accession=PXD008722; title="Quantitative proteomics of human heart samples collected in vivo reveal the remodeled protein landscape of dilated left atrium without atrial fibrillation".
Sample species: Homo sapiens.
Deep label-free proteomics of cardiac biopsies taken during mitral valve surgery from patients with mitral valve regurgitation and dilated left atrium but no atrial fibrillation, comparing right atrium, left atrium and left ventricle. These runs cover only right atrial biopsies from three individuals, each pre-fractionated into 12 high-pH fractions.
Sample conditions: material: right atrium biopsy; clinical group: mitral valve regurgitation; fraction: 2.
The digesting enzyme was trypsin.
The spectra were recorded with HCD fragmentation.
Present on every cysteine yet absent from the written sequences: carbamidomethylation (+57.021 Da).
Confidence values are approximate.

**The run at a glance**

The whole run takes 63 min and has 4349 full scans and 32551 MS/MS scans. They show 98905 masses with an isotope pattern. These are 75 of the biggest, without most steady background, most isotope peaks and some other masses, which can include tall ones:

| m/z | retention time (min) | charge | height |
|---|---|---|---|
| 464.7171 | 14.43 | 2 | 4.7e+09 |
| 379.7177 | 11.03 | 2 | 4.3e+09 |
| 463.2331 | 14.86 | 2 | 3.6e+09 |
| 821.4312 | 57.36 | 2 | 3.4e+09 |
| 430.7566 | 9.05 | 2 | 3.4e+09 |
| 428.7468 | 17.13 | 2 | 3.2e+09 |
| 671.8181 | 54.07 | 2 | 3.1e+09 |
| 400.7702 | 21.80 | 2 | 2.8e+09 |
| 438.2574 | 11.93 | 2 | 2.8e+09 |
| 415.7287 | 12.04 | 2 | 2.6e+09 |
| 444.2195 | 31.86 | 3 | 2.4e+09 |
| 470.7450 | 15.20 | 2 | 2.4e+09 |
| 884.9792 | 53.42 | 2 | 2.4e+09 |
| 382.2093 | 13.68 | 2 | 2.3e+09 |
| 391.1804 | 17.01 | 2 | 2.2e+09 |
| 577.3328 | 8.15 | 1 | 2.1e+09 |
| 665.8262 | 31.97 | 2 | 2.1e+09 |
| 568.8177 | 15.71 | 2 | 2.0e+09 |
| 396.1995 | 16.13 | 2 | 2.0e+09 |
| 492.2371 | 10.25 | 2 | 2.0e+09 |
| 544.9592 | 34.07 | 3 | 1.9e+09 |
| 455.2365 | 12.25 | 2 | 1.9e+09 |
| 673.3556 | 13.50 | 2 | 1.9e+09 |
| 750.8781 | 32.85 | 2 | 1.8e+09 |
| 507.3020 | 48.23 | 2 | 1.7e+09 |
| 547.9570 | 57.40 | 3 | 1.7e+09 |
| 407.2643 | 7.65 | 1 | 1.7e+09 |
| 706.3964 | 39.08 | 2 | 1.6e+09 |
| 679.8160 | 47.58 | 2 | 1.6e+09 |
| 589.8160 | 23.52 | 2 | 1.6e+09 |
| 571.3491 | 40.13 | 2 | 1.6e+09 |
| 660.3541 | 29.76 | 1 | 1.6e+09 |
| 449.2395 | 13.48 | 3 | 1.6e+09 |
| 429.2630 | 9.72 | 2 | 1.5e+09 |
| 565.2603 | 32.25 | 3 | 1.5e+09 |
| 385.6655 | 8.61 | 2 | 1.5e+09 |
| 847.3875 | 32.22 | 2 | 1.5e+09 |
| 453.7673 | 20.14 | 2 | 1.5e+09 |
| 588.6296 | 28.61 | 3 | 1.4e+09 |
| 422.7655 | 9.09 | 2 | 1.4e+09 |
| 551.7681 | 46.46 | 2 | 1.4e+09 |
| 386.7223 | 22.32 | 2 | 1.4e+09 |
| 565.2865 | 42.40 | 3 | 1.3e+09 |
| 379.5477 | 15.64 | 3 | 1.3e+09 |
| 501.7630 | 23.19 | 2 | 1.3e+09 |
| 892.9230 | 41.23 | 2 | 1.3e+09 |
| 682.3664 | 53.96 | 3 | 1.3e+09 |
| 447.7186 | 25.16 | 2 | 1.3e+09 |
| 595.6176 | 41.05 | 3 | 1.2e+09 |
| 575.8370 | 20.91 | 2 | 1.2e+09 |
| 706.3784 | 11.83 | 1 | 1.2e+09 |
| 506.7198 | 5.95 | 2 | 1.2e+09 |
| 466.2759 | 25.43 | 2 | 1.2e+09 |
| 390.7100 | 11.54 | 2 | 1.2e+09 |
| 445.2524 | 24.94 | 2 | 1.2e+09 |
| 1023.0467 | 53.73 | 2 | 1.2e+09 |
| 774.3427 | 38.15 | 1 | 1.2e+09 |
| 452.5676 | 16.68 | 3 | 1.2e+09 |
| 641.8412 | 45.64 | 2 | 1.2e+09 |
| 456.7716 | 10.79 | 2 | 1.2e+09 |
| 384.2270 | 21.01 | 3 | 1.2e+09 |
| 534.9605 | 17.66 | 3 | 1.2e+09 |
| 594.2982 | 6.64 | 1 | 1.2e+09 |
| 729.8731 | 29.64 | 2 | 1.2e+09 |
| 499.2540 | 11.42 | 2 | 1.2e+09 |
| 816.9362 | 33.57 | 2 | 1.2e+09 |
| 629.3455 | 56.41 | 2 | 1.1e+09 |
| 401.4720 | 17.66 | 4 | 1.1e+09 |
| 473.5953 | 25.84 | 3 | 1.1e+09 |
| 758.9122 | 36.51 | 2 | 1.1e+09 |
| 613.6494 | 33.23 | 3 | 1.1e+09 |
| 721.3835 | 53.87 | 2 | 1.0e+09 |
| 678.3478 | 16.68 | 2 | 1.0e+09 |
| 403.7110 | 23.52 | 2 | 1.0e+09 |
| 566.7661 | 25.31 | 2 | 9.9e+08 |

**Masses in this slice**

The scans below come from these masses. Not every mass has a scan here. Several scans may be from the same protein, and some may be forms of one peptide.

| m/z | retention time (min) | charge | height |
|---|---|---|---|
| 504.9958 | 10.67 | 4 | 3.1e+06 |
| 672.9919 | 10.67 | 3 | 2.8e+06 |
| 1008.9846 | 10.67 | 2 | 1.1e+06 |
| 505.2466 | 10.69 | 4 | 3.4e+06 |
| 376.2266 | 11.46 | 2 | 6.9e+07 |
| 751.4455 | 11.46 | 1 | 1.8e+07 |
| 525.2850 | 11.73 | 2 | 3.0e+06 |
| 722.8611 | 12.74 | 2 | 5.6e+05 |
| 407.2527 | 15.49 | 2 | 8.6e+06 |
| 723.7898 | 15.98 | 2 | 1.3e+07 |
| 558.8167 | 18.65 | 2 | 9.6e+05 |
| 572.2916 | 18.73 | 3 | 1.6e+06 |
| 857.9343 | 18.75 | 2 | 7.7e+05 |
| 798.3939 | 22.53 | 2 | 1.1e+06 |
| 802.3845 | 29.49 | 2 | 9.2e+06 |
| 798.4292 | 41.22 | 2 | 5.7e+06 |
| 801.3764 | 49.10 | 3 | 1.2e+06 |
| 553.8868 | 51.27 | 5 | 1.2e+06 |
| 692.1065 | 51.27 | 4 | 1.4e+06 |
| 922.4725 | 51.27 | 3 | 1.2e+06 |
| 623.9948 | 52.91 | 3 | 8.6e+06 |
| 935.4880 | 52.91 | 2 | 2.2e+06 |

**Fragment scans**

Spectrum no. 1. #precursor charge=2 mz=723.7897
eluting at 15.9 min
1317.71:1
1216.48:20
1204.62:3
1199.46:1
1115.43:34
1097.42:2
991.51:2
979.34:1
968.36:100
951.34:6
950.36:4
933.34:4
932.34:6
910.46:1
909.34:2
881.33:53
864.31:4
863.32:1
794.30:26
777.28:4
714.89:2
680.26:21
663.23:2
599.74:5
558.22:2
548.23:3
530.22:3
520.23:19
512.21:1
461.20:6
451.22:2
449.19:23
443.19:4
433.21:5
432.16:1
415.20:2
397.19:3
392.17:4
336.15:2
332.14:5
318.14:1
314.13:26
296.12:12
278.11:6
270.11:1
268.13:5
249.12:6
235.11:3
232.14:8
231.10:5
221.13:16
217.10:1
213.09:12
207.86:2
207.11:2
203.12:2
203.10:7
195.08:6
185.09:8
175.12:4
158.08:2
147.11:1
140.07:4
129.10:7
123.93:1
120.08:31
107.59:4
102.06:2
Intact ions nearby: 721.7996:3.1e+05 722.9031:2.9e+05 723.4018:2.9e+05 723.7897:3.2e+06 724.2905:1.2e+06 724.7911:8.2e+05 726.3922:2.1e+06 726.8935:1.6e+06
Possible sequences:
#1 ETTFSSNCAGCGR [99%]
Protein: Actin-binding LIM protein 1 (ABLIM1, O14639)
Fragment annotation:
175.12  y1
232.14  y2
392.17  y3
449.19  y4
520.23  y5
680.26  y6
794.30  y7
881.33  y8
968.36  y9
1115.43  y10
558.22  y10++
1216.48  y11
231.10  b2
332.14  b3
432.16  y4-NH3
663.23  y6-NH3
777.28  y7-NH3
863.32  y8-H2O
864.31  y8-NH3
950.36  y9-H2O
951.34  y9-NH3
1097.42  y10-H2O
1199.46  y11-NH3
599.74  y11-H2O++
213.09  b2-H2O
314.13  b3-H2O
461.20  b4-H2O
548.23  b5-H2O
909.34  b8-H2O
102.06  a1
203.10  a2
207.11  internal FS-CO
217.10  internal FS-H2O
221.13  internal TF-CO
235.11  internal FS
249.12  internal TF
318.14  internal TFS-H2O
336.15  internal TFS
120.08  imm F

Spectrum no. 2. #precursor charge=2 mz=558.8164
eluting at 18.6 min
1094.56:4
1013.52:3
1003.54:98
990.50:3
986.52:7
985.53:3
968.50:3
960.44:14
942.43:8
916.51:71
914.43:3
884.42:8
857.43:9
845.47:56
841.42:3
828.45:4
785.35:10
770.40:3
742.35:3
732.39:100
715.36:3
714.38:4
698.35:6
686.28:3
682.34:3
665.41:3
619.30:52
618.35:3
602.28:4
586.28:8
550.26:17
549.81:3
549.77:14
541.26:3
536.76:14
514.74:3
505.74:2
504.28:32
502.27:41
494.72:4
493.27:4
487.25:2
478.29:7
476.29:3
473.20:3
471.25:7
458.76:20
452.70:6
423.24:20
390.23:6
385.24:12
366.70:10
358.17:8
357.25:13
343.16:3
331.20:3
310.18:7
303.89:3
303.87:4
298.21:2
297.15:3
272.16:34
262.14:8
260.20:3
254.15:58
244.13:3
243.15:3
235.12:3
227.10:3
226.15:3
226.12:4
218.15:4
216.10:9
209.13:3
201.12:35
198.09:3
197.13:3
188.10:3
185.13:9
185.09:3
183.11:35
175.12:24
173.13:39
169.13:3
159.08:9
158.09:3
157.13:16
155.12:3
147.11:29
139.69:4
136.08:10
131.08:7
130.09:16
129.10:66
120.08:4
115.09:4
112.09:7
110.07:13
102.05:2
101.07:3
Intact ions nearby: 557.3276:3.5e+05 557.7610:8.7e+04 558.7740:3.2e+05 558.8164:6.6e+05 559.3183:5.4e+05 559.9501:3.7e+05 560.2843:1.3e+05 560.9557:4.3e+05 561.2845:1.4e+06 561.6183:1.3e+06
Possible sequences:
#1 ISALLDNKDK [99%]
Protein: Protein phosphatase 1 regulatory subunit 12B (PPP1R12B, O60237)
Fragment annotation:
147.11  y1
262.14  y2
390.23  y3
504.28  y4
619.30  y5
732.39  y6
366.70  y6++
845.47  y7
423.24  y7++
916.51  y8
458.76  y8++
1003.54  y9
502.27  y9++
201.12  b2
272.16  b3
385.24  b4
129.10  y1-H2O
130.09  y1-NH3
244.13  y2-H2O
487.25  y4-NH3
602.28  y5-NH3
714.38  y6-H2O
715.36  y6-NH3
828.45  y7-NH3
985.53  y9-H2O
986.52  y9-NH3
493.27  y9-H2O++
183.11  b2-H2O
254.15  b3-H2O
173.13  a2
357.25  a4
549.81  precursor-H2O++
131.08  internal SA-CO
157.13  internal AL-CO
159.08  internal SA
185.13  internal AL
243.15  internal NK
298.21  internal ALL
343.16  internal LDN
358.17  internal DNK
471.25  internal LDNK
473.20  internal DNKD

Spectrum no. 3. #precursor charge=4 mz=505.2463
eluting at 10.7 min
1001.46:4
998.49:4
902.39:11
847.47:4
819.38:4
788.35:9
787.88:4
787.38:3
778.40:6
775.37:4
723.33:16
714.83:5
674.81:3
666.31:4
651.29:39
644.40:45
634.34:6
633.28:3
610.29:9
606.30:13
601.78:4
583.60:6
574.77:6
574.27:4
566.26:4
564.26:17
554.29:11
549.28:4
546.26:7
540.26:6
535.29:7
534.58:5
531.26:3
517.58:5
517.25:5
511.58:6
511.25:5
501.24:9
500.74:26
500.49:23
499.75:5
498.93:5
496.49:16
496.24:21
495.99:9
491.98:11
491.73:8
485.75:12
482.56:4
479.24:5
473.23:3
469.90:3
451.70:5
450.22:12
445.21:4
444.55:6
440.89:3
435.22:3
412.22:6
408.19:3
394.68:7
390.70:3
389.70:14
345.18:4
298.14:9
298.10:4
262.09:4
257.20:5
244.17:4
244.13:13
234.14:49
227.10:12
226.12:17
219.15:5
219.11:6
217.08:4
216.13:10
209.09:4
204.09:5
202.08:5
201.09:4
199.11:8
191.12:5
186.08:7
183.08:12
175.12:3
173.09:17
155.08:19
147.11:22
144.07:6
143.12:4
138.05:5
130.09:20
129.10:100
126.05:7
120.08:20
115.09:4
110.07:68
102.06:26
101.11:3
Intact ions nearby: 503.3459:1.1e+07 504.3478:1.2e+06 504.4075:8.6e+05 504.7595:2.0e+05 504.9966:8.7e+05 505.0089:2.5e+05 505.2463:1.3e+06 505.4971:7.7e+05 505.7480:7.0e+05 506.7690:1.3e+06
Possible sequences:
#1 EADKKPEAFVNHSNSESK via the M+1 peak [99%]
Protein: Protein phosphatase 1 regulatory subunit 12B (PPP1R12B, O60237)
Fragment annotation:
147.11  y1
234.14  y2
450.22  y4
564.26  y5
651.29  y6
788.35  y7
394.68  y7++
902.39  y8
451.70  y8++
1001.46  y9
501.24  y9++
574.77  y10++
610.29  y11++
674.81  y12++
723.33  y13++
482.56  y13+++
787.38  y14++
201.09  b2
435.22  b8++
129.10  y1-H2O
130.09  y1-NH3
216.13  y2-H2O
345.18  y3-H2O
633.28  y6-H2O
566.26  y10-NH3++
601.78  y11-NH3++
714.83  y13-NH3++
183.08  b2-H2O
298.10  b3-H2O
554.29  b5-H2O
390.70  b7-H2O++
998.49  b9-H2O
499.75  b9-H2O++
549.28  b10-H2O++
775.37  b14-H2O++
819.38  b15-NH3++
102.06  a1
173.09  a2
500.49  precursor-H2O++++
500.74  precursor-NH3++++
191.12  internal AF-CO
199.11  internal PE-CO
202.08  internal SN
209.09  internal PE-H2O
217.08  internal SE
219.11  internal AF
227.10  internal PE
244.13  internal DK
257.20  internal KK
298.14  internal PEA
445.21  internal PEAF
101.11  imm K
110.07  imm H
120.08  imm F
787.88  y14++ 13C

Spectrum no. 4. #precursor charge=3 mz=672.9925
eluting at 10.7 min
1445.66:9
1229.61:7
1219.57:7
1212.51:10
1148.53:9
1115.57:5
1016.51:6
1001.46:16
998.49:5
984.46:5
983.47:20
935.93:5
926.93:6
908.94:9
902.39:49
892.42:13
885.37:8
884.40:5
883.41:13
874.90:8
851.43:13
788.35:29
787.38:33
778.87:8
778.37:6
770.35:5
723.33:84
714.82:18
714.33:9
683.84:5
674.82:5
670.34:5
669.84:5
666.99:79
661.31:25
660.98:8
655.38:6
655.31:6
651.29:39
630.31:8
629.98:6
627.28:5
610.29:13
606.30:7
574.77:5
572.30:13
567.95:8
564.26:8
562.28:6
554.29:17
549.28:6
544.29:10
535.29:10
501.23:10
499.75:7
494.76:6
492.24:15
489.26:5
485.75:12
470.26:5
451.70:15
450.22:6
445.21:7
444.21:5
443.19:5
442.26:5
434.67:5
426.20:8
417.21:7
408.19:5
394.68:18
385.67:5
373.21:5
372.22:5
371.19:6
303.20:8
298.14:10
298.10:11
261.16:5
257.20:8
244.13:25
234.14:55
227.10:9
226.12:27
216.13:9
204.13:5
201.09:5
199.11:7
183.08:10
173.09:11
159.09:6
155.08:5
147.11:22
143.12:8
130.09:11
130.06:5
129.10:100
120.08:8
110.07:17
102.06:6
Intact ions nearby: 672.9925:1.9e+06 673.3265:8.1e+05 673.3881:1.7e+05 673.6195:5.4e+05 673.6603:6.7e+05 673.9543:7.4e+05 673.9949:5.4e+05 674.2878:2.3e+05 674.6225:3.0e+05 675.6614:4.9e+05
Possible sequences:
#1 EADKKPEAFVNHSNSESK [99%]
Protein: Protein phosphatase 1 regulatory subunit 12B (PPP1R12B, O60237)
Fragment annotation:
147.11  y1
234.14  y2
450.22  y4
564.26  y5
651.29  y6
788.35  y7
394.68  y7++
902.39  y8
451.70  y8++
1001.46  y9
501.23  y9++
1148.53  y10
574.77  y10++
1219.57  y11
610.29  y11++
1445.66  y13
723.33  y13++
787.38  y14++
851.43  y15++
567.95  y15+++
908.94  y16++
629.98  y17+++
201.09  b2
444.21  b4
572.30  b5
1016.51  b9
1115.57  b10
1229.61  b11
683.84  b12++
892.42  b16++
935.93  b17++
129.10  y1-H2O
130.09  y1-NH3
216.13  y2-H2O
770.35  y7-H2O
385.67  y7-H2O++
885.37  y8-NH3
443.19  y8-NH3++
714.33  y13-H2O++
714.82  y13-NH3++
778.37  y14-H2O++
778.87  y14-NH3++
183.08  b2-H2O
298.10  b3-H2O
426.20  b4-H2O
554.29  b5-H2O
998.49  b9-H2O
499.75  b9-H2O++
549.28  b10-H2O++
606.30  b11-H2O++
883.41  b16-H2O++
926.93  b17-H2O++
102.06  a1
173.09  a2
666.99  precursor-H2O+++
199.11  internal PE-CO
227.10  internal PE
244.13  internal DK
257.20  internal KK
298.14  internal PEA
372.22  internal DKK
445.21  internal PEAF
110.07  imm H
120.08  imm F
630.31  y17+++ 13C

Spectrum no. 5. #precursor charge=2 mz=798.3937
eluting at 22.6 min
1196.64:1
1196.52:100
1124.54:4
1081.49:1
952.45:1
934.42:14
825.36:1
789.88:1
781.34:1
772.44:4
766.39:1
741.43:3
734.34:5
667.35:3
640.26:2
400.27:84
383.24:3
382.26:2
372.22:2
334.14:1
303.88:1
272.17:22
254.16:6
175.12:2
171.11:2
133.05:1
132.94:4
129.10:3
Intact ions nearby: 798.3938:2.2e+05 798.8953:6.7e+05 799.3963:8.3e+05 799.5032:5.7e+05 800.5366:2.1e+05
Possible sequences:
#1 FDAIYRGEEDPRK [99%]
Protein: Calcium-dependent secretion activator 1 (CADPS, Q9ULU8)
Fragment annotation:
400.27  y3
667.35  y11++
334.14  b3
766.39  b6
952.45  b8
1081.49  b9
1196.52  b10
129.10  y1-H2O
382.26  y3-H2O
383.24  y3-NH3
789.88  precursor-NH3++
254.16  internal PR

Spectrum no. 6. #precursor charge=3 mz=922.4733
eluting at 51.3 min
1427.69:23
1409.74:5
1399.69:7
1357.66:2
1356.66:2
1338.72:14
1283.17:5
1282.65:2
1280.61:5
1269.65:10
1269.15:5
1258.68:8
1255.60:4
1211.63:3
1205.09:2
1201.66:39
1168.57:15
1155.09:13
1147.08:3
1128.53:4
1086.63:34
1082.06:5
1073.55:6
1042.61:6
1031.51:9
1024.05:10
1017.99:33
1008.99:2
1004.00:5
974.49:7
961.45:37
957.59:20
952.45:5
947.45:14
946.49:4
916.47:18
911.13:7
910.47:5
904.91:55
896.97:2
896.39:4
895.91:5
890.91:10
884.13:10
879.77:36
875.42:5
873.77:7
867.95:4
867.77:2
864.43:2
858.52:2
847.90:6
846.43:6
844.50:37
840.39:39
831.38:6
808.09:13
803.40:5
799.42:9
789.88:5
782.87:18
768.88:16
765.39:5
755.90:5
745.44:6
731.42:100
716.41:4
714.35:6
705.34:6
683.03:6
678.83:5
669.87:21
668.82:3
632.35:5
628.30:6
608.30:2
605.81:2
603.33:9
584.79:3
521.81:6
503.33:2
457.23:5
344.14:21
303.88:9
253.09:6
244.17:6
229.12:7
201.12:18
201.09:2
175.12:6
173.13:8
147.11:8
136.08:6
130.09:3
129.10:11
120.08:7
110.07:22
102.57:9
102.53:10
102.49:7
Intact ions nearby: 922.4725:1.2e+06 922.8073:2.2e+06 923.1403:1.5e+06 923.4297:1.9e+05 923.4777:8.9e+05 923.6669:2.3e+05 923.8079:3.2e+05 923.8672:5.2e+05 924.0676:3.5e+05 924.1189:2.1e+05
Possible sequences:
#1 DLDIFDRVGHSTAHDEIIPMSIRK [99%]
Protein: Malectin (MLEC, Q14165)
Fragment annotation:
147.11  y1
503.33  y4
731.42  y6
844.50  y7
957.59  y8
1086.63  y9
1201.66  y10
1338.72  y11
669.87  y11++
1409.74  y12
755.90  y13++
799.42  y14++
867.95  y15++
1024.05  y18++
1155.09  y20++
1211.63  y21++
808.09  y21+++
1269.15  y22++
846.43  y22+++
884.13  y23+++
229.12  b2
344.14  b3
457.23  b4
875.42  b7
974.49  b8
1031.51  b9
1168.57  b10
584.79  b10++
1255.60  b11
628.30  b11++
678.83  b12++
1427.69  b13
714.35  b13++
782.87  b14++
840.39  b15++
904.91  b16++
961.45  b17++
1017.99  b18++
129.10  y1-H2O
130.09  y1-NH3
705.34  b13-H2O++
831.38  b15-H2O++
895.91  b16-H2O++
896.39  b16-NH3++
952.45  b17-H2O++
1008.99  b18-H2O++
201.12  a2
946.49  a8
1399.69  a13
916.47  precursor-H2O+++
253.09  internal HD
110.07  imm H
120.08  imm F
1269.65  y22++ 13C

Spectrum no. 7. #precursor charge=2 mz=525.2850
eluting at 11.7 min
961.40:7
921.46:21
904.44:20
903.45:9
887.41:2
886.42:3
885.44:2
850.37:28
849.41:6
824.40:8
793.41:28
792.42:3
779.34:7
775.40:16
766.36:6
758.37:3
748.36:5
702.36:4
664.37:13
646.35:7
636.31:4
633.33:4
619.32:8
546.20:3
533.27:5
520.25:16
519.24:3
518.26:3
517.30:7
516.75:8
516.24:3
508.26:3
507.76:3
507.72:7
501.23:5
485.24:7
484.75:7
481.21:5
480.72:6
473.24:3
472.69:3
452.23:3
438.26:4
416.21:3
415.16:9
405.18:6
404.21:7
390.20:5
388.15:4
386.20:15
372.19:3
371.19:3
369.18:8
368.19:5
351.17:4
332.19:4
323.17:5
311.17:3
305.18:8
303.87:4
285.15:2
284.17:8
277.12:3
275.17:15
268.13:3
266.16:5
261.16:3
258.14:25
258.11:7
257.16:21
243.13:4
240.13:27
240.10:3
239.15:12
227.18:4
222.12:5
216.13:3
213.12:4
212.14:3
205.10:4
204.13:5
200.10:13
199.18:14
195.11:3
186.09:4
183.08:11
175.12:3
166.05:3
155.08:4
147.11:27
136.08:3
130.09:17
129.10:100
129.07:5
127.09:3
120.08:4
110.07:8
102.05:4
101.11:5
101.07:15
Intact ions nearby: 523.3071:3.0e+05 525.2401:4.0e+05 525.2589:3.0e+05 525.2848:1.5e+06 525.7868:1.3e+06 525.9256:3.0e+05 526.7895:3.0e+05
Possible sequences:
#1 KQEFLEQK [99%]
Protein: Charged multivesicular body protein 4a (CHMP4A, Q9BY43)
Fragment annotation:
147.11  y1
275.17  y2
404.21  y3
517.30  y4
664.37  y5
793.41  y6
921.46  y7
257.16  b2
386.20  b3
533.27  b4
646.35  b5
775.40  b6
903.45  b7
452.23  b7++
129.10  y1-H2O
130.09  y1-NH3
258.14  y2-NH3
904.44  y7-NH3
239.15  b2-H2O
240.13  b2-NH3
368.19  b3-H2O
369.18  b3-NH3
516.24  b4-NH3
758.37  b6-NH3
885.44  b7-H2O
886.42  b7-NH3
101.11  a1
371.19  internal LEQ
372.19  internal EFL-H2O
390.20  internal EFL
405.18  internal QEF
518.26  internal QEFL
519.24  internal EFLE
101.07  imm Q
102.05  imm E
120.08  imm F

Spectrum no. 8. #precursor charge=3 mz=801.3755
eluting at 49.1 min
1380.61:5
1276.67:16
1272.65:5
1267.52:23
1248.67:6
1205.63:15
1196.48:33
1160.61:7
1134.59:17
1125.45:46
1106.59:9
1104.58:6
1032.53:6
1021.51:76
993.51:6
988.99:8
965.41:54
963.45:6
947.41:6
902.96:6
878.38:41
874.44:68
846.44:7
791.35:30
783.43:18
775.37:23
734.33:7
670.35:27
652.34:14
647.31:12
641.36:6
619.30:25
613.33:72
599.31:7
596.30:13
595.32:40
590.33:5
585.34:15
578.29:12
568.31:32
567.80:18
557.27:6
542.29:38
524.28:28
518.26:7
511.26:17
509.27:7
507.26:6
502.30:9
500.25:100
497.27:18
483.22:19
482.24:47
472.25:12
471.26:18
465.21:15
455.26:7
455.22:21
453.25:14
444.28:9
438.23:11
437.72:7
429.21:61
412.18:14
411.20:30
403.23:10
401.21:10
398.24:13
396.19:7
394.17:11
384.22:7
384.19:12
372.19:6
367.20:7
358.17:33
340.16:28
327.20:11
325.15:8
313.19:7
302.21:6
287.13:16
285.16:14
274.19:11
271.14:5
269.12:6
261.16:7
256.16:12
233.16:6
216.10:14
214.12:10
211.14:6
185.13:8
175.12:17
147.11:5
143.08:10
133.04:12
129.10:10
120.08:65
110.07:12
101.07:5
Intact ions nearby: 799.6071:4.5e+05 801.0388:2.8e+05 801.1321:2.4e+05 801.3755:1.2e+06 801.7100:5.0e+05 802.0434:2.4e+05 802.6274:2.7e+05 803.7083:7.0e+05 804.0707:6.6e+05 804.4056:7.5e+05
Possible sequences:
#1 VRFEDGAVFLAACSSGDTDEVR via the M+1 peak [99%]
Protein: Protein phosphatase 1 regulatory subunit 12B (PPP1R12B, O60237)
Fragment annotation:
175.12  y1
274.19  y2
403.23  y3
619.30  y5
734.33  y6
791.35  y7
878.38  y8
965.41  y9
1125.45  y10
1196.48  y11
1267.52  y12
1380.61  y13
647.31  b5
775.37  b7
874.44  b8
437.72  b8++
1021.51  b9
511.26  b9++
1134.59  b10
567.80  b10++
1205.63  b11
1276.67  b12
500.25  y4-H2O
947.41  y9-H2O
120.08  b2-NH3++
429.21  b8-NH3++
846.44  a8
993.51  a9
1106.59  a10
1248.67  a12
143.08  internal AA
185.13  internal LA
233.16  internal FL-CO
256.16  internal LAA
261.16  internal FL
133.04  imm C(cam)
568.31  b10++ 13C

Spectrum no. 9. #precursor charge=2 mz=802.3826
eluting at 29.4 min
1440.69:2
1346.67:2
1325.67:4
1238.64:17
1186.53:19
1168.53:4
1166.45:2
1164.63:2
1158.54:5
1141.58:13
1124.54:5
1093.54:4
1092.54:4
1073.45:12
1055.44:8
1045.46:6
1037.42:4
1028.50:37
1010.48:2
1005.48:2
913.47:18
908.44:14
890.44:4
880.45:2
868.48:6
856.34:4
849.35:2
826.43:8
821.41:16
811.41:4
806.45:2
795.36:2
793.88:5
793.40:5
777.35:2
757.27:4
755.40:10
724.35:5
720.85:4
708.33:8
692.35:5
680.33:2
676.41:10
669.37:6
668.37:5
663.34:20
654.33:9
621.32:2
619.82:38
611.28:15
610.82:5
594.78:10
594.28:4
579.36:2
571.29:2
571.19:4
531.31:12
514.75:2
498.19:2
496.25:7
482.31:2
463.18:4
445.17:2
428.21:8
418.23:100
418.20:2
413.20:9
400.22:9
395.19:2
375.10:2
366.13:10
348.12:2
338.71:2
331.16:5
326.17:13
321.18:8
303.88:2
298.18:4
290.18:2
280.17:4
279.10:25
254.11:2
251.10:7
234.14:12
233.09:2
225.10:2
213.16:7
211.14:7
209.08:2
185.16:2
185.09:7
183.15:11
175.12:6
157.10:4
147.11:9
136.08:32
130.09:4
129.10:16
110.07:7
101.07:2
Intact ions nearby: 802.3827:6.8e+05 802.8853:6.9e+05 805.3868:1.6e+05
Possible sequences:
#1 YDSPIN(+0.98)SASHIPSSK [99%]
Protein: Actin-binding LIM protein 1 (ABLIM1, O14639)
Fragment annotation:
147.11  y1
234.14  y2
321.18  y3
418.23  y4
531.31  y5
668.37  y6
755.40  y7
826.43  y8
913.47  y9
1028.50  y10
514.75  y10++
1141.58  y11
571.29  y11++
1238.64  y12
619.82  y12++
1325.67  y13
663.34  y13++
1440.69  y14
720.85  y14++
279.10  b2
366.13  b3
463.18  b4
849.35  b8
1073.45  b10
1186.53  b11
129.10  y1-H2O
130.09  y1-NH3
400.22  y4-H2O
1010.48  y10-H2O
1124.54  y11-NH3
610.82  y12-H2O++
654.33  y13-H2O++
348.12  b3-H2O
445.17  b4-H2O
1055.44  b10-H2O
1168.53  b11-H2O
251.10  a2
1045.46  a10
1158.54  a11
157.10  internal SP-CO
183.15  internal PI-CO
185.09  internal SP
211.14  internal PI
225.10  internal SH
280.17  internal SPI-H2O
298.18  internal SPI
326.17  internal PIN(+0.98)
413.20  internal DSPI
110.07  imm H
136.08  imm Y

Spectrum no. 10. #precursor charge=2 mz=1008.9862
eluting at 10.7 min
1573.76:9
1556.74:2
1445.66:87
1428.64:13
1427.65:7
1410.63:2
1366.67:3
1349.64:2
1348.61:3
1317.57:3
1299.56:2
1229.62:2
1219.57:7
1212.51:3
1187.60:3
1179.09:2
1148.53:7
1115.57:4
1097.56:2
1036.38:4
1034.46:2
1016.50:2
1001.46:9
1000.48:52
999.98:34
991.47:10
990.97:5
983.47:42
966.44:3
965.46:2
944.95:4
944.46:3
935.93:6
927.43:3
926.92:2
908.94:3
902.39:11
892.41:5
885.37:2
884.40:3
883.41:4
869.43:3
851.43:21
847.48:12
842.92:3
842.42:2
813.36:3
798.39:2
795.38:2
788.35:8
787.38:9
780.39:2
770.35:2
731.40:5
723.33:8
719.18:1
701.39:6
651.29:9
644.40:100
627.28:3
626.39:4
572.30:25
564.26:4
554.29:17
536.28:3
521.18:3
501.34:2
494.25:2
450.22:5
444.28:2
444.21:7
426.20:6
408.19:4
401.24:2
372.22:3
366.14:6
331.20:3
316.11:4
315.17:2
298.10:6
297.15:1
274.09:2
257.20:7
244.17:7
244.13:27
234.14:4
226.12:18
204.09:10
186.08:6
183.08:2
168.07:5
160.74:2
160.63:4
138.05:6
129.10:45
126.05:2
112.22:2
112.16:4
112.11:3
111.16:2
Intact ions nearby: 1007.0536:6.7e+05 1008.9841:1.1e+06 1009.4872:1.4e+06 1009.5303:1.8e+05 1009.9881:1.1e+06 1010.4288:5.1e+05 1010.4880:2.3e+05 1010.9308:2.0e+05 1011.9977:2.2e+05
Same neutral mass as scan 4, at another charge and at about the same time. The peaks in common include scan 4's y9, y10, y11, y13, y13++, y14++, y15++ and y16++.
Possible sequences:
#1 EADKKPEAFVNHSNSESK [99%]
Protein: Protein phosphatase 1 regulatory subunit 12B (PPP1R12B, O60237)
Fragment annotation:
234.14  y2
450.22  y4
564.26  y5
651.29  y6
788.35  y7
902.39  y8
1001.46  y9
1148.53  y10
1219.57  y11
1348.61  y12
1445.66  y13
723.33  y13++
1573.76  y14
787.38  y14++
851.43  y15++
908.94  y16++
944.46  y17++
316.11  b3
444.21  b4
572.30  b5
798.39  b7
869.43  b8
1016.50  b9
1115.57  b10
1229.62  b11
1366.67  b12
892.41  b16++
935.93  b17++
129.10  y1-H2O
770.35  y7-H2O
885.37  y8-NH3
1427.65  y13-H2O
1428.64  y13-NH3
1556.74  y14-NH3
842.42  y15-H2O++
842.92  y15-NH3++
183.08  b2-H2O
298.10  b3-H2O
426.20  b4-H2O
554.29  b5-H2O
780.39  b7-H2O
1097.56  b10-H2O
1349.64  b12-NH3
883.41  b16-H2O++
926.92  b17-H2O++
999.98  precursor-H2O++
1000.48  precursor-NH3++
244.13  internal DK
257.20  internal KK
315.17  internal ADK
372.22  internal DKK
927.43  b17-H2O++ 13C

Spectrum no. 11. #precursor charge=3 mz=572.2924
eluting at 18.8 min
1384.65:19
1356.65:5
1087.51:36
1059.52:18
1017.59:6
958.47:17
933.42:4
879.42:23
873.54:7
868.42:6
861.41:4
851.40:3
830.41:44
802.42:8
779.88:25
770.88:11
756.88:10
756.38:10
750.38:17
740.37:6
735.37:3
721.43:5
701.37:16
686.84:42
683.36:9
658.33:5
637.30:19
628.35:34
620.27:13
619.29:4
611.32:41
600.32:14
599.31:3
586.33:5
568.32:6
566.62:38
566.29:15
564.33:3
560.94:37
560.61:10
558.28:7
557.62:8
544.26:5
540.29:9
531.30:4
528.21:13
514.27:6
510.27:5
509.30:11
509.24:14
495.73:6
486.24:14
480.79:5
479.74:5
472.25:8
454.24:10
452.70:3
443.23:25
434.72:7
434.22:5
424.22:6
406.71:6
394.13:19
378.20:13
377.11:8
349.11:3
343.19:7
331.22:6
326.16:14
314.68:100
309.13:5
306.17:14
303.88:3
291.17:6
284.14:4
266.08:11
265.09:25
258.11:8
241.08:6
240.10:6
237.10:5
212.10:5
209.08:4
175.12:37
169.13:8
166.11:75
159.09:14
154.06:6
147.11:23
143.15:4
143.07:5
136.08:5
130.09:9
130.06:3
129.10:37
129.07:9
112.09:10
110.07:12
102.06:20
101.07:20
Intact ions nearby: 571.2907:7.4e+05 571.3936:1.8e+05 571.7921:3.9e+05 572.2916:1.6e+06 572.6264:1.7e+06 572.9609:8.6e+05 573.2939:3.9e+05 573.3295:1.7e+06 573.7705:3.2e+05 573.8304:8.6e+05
Possible sequences:
#1 WRGSLTEQEPAERR [99%]
Protein: Protein phosphatase 1 regulatory subunit 12B (PPP1R12B, O60237)
Fragment annotation:
175.12  y1
331.22  y2
166.11  y2++
531.30  y4
628.35  y5
314.68  y5++
443.23  y7++
558.28  y9++
658.33  y11++
686.84  y12++
510.27  y13+++
343.19  b2
600.32  b5
701.37  b6
830.41  b7
958.47  b8
479.74  b8++
1087.51  b9
544.26  b9++
1384.65  b12
770.88  b13++
514.27  y4-NH3
611.32  y5-NH3
306.17  y5-NH3++
740.37  y6-NH3
868.42  y7-NH3
434.22  y7-H2O++
434.72  y7-NH3++
756.38  y13-NH3++
326.16  b2-NH3
683.36  b6-H2O
406.71  b7-H2O++
802.42  a7
1059.52  a9
1356.65  a12
566.29  precursor-H2O+++
566.62  precursor-NH3+++
240.10  internal EQ-H2O
258.11  internal EQ
454.24  internal PAER
101.07  imm Q
102.06  imm E
112.09  imm R-NH3
159.09  imm W
756.88  y13-NH3++ 13C

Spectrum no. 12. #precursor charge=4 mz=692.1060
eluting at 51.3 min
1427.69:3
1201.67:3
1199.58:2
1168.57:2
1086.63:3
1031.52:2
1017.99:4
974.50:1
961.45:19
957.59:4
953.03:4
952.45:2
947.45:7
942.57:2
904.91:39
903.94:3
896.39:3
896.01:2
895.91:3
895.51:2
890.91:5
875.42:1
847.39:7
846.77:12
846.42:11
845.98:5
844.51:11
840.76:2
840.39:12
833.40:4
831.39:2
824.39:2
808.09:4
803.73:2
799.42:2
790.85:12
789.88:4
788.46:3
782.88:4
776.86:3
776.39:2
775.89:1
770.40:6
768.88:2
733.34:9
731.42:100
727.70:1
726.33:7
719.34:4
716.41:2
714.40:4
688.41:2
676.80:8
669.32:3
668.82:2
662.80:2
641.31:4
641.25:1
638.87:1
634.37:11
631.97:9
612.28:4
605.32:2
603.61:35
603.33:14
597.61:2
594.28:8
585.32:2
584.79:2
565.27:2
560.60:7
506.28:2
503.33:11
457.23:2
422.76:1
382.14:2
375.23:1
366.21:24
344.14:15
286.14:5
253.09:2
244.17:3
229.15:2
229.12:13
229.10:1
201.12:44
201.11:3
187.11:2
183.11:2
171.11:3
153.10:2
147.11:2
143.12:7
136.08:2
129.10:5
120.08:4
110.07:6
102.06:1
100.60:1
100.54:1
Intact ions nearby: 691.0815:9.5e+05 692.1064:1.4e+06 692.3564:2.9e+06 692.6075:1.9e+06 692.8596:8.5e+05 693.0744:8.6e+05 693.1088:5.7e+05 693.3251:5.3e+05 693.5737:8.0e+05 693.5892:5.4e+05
Same neutral mass as scan 6, at another charge and at about the same time. Shared peaks include that scan's y4, y6, y7, y8, y9, y10, y14++ and y21+++.
Possible sequences:
#1 DLDIFDRVGHSTAHDEIIPMSIRK [99%]
Protein: Malectin (MLEC, Q14165)
Fragment annotation:
147.11  y1
503.33  y4
634.37  y5
731.42  y6
366.21  y6++
844.51  y7
422.76  y7++
957.59  y8
1086.63  y9
1201.67  y10
799.42  y14++
770.40  y20+++
808.09  y21+++
229.12  b2
344.14  b3
457.23  b4
875.42  b7
974.50  b8
1031.52  b9
1168.57  b10
584.79  b10++
1427.69  b13
782.88  b14++
840.39  b15++
560.60  b15+++
904.91  b16++
603.61  b16+++
961.45  b17++
641.31  b17+++
1017.99  b18++
129.10  y1-H2O
714.40  y6-NH3
831.39  b15-H2O++
895.91  b16-H2O++
896.39  b16-NH3++
952.45  b17-H2O++
201.12  a2
201.11  internal PM-CO
229.10  internal PM
253.09  internal HD
382.14  internal HDE
585.32  internal PMSIR
102.06  imm E
110.07  imm H
120.08  imm F

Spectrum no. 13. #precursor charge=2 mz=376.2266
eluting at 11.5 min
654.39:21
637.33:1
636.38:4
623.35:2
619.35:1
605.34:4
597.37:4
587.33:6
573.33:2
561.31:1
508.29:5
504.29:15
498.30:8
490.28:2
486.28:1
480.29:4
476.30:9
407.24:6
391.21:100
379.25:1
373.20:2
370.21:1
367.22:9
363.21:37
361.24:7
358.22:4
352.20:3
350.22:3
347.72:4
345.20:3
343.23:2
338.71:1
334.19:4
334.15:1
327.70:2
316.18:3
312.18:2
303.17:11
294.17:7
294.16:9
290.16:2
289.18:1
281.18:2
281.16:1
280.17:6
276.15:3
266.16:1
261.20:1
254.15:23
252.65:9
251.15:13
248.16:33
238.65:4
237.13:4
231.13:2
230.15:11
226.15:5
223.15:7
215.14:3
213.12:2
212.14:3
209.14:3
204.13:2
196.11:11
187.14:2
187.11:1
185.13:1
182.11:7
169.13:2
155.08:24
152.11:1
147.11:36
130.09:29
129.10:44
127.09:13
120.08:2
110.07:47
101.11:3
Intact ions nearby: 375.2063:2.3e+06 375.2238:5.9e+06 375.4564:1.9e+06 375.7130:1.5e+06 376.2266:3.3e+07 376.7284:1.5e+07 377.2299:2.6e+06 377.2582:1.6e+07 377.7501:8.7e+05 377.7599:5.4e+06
Possible sequences:
#1 GHVPITK [85%]
#2 anything else [15%]
Protein: Coiled-coil domain-containing protein 171 (CCDC171, Q6TFL3)
Fragment annotation:
147.11  y1
248.16  y2
361.24  y3
347.72  y6++
294.16  b3
391.21  b4
196.11  b4++
504.29  b5
252.65  b5++
605.34  b6
303.17  b6++
129.10  y1-H2O
130.09  y1-NH3
230.15  y2-H2O
231.13  y2-NH3
343.23  y3-H2O
338.71  y6-H2O++
276.15  b3-H2O
373.20  b4-H2O
486.28  b5-H2O
587.33  b6-H2O
294.17  b6-H2O++
266.16  a3
363.21  a4
476.30  a5
367.22  precursor-H2O++
187.14  internal IT-CO
209.14  internal HV-CO
215.14  internal IT
237.13  internal HV
334.19  internal HVP
101.11  imm K
110.07  imm H

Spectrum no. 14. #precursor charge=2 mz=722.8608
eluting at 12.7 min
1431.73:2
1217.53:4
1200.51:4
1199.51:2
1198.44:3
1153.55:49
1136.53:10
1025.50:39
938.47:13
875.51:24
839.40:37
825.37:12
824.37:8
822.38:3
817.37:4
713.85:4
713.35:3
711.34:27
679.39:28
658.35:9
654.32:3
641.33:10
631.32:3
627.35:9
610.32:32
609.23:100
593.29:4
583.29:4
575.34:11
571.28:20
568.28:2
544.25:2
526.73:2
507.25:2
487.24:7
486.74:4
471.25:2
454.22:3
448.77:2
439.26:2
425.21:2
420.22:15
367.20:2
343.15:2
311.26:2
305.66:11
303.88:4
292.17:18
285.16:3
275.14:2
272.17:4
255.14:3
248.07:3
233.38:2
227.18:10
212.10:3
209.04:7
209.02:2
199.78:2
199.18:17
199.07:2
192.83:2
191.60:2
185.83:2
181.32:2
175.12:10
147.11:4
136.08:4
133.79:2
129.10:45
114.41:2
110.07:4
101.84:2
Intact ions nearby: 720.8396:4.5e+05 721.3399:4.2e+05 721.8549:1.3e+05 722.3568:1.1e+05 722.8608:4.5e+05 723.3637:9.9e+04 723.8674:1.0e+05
Possible sequences:
#1 YKQSVQGAGTSYR [99%]
Protein: CASP8 and FADD-like apoptosis regulator (CFLAR, O15519)
Fragment annotation:
175.12  y1
425.21  y3
583.29  y5
654.32  y6
711.34  y7
839.40  y8
938.47  y9
1025.50  y10
1153.55  y11
641.33  y12++
292.17  b2
420.22  b3
507.25  b4
822.38  y8-NH3
1136.53  y11-NH3
568.28  y11-H2O++
275.14  b2-NH3
285.16  internal VQG
136.08  imm Y

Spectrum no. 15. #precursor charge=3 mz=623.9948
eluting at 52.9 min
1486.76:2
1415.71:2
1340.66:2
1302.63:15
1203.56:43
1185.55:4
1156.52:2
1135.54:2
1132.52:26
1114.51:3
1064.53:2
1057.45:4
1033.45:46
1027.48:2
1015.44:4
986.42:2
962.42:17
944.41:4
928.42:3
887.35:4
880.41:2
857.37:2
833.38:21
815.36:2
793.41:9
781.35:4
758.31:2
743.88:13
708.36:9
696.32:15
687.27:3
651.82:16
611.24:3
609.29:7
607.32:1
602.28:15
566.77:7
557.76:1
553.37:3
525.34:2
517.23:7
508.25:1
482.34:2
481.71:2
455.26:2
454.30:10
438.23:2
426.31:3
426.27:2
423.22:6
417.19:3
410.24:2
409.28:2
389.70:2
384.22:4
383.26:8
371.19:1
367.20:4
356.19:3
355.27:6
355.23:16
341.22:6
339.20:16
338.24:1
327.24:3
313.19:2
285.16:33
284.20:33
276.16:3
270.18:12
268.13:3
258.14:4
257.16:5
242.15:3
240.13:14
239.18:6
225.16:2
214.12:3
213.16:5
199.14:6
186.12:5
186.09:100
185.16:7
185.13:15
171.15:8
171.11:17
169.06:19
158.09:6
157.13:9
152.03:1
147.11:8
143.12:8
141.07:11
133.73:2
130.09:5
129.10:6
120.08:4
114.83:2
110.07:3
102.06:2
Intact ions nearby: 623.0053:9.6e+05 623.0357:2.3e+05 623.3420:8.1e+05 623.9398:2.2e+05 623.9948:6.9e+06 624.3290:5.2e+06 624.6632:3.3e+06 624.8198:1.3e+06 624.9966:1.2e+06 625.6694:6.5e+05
Possible sequences:
#1 ANVVALVAVAEHSGEFEK [99%]
Protein: Deoxyribonuclease TATDN3 (TATDN3, Q17R31)
Fragment annotation:
147.11  y1
276.16  y2
423.22  y3
609.29  y5
696.32  y6
833.38  y7
417.19  y7++
962.42  y8
481.71  y8++
1033.45  y9
517.23  y9++
1132.52  y10
566.77  y10++
1203.56  y11
602.28  y11++
1302.63  y12
651.82  y12++
1415.71  y13
708.36  y13++
1486.76  y14
743.88  y14++
793.41  y15++
186.09  b2
285.16  b3
384.22  b4
455.26  b5
129.10  y1-H2O
130.09  y1-NH3
258.14  y2-H2O
815.36  y7-H2O
944.41  y8-H2O
1015.44  y9-H2O
1114.51  y10-H2O
557.76  y10-H2O++
1185.55  y11-H2O
169.06  b2-NH3
268.13  b3-NH3
367.20  b4-NH3
438.23  b5-NH3
158.09  a2
257.16  a3
143.12  internal VA-CO
157.13  internal AL-CO
171.11  internal VA
171.15  internal VV-CO
185.13  internal AL
185.16  internal LV-CO
186.12  internal NV-CO
199.14  internal VV
213.16  internal LV
214.12  internal NV
242.15  internal AVA
270.18  internal VVA
284.20  internal VAL
313.19  internal NVV
341.22  internal VAVA
355.23  internal ALVA
371.19  internal AVAE
383.26  internal VVAL
102.06  imm E
110.07  imm H
120.08  imm F

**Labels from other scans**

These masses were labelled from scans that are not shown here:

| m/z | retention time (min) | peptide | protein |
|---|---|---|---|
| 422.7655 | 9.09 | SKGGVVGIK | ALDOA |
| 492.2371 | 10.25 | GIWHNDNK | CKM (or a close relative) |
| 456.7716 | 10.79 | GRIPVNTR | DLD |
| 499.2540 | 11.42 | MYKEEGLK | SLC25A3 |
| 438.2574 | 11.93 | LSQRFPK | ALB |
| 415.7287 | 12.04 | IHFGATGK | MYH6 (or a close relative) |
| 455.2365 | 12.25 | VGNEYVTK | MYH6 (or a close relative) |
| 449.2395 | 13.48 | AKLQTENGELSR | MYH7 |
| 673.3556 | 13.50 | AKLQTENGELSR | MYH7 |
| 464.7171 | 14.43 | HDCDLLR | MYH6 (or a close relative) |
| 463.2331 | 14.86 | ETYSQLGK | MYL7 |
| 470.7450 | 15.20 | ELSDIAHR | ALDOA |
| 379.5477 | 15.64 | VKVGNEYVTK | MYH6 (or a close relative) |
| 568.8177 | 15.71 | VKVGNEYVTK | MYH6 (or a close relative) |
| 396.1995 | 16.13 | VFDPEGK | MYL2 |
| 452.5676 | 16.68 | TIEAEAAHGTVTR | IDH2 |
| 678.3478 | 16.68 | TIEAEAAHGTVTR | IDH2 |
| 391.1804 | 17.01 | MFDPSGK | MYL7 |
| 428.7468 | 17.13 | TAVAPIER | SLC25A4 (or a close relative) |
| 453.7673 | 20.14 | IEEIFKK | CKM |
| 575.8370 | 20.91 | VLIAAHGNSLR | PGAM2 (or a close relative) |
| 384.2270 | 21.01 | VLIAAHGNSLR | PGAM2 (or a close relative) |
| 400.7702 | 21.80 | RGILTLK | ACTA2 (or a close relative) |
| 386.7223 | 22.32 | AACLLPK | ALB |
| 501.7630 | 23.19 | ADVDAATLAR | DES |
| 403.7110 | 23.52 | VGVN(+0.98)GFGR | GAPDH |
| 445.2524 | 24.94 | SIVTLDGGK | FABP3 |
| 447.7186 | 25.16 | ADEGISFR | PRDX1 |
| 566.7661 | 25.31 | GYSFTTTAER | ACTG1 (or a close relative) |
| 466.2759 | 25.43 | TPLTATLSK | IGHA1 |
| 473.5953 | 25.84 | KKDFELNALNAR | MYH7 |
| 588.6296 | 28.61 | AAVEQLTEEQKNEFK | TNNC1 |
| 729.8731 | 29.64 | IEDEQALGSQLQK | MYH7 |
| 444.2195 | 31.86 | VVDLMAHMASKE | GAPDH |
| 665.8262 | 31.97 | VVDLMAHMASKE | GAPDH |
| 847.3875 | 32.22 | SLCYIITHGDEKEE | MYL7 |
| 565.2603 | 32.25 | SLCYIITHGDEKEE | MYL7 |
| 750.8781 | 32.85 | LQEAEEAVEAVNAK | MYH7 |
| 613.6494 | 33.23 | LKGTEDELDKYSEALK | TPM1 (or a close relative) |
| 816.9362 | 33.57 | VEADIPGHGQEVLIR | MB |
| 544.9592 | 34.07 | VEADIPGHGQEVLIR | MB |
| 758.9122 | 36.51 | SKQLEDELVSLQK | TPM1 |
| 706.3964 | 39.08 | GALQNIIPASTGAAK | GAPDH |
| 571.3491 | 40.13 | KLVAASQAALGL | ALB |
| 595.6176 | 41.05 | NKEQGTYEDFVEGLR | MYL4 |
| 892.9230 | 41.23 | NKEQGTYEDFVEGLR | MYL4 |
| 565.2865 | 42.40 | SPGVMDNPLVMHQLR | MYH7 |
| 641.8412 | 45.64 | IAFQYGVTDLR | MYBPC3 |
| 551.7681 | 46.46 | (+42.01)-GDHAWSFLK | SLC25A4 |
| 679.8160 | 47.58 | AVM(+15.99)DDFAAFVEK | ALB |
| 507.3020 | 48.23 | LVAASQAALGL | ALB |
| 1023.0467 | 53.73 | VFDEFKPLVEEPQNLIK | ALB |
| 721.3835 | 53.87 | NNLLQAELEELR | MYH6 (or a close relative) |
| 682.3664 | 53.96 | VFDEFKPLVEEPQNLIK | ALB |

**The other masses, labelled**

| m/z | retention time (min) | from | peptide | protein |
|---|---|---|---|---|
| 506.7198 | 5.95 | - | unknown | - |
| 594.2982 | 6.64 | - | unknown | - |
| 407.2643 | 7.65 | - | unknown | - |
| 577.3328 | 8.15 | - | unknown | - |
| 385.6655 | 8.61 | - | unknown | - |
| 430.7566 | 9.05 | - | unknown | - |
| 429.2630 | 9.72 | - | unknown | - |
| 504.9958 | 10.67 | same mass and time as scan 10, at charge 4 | EADKKPEAFVNHSNSESK | PPP1R12B |
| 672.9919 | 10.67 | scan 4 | EADKKPEAFVNHSNSESK | PPP1R12B |
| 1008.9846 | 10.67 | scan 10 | EADKKPEAFVNHSNSESK | PPP1R12B |
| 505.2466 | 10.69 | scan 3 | EADKKPEAFVNHSNSESK via the M+1 peak | PPP1R12B |
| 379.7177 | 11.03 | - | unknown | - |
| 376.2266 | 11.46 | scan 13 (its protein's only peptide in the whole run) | GHVPITK | CCDC171 (rests on one peptide) |
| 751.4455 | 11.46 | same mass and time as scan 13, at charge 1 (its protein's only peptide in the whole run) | GHVPITK | CCDC171 (rests on one peptide) |
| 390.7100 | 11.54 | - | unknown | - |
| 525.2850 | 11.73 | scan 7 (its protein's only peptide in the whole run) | KQEFLEQK | CHMP4A (rests on one peptide) |
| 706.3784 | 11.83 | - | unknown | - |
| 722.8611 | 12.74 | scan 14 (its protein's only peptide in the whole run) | YKQSVQGAGTSYR | CFLAR (rests on one peptide) |
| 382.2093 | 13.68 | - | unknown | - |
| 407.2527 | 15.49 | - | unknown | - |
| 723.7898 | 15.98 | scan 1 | ETTFSSNCAGCGR | ABLIM1 |
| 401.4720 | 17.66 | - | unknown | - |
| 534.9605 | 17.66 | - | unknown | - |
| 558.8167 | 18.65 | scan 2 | ISALLDNKDK | PPP1R12B |
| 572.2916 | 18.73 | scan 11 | WRGSLTEQEPAERR | PPP1R12B |
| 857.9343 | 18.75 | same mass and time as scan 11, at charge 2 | WRGSLTEQEPAERR | PPP1R12B |
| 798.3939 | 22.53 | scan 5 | FDAIYRGEEDPRK | CADPS |
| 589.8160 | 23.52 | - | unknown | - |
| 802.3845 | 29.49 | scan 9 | YDSPIN(+0.98)SASHIPSSK | ABLIM1 |
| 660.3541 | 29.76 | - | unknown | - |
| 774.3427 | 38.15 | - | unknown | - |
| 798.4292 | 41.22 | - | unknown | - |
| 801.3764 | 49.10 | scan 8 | VRFEDGAVFLAACSSGDTDEVR via the M+1 peak | PPP1R12B |
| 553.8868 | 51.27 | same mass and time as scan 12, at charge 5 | DLDIFDRVGHSTAHDEIIPMSIRK | MLEC |
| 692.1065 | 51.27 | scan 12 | DLDIFDRVGHSTAHDEIIPMSIRK | MLEC |
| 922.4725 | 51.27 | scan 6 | DLDIFDRVGHSTAHDEIIPMSIRK | MLEC |
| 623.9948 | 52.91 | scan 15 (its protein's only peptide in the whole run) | ANVVALVAVAEHSGEFEK | TATDN3 (rests on one peptide) |
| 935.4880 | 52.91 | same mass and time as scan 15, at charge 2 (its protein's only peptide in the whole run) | ANVVALVAVAEHSGEFEK | TATDN3 (rests on one peptide) |
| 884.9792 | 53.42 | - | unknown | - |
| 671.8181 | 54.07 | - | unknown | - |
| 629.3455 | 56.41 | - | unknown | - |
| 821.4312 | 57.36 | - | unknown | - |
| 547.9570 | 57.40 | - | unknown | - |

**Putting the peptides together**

- Scans 1 and 9: 2 peptides of Actin-binding LIM protein 1 (ABLIM1, O14639). These scans cover residues 219-231 and 638-652 of its 778 residues.
- Scans 2, 3, 4, 8, 10 and 11: 4 peptides of Protein phosphatase 1 regulatory subunit 12B (PPP1R12B, O60237). These scans cover residues 26-39, 54-75, 379-396 and 477-486 of its 982 residues.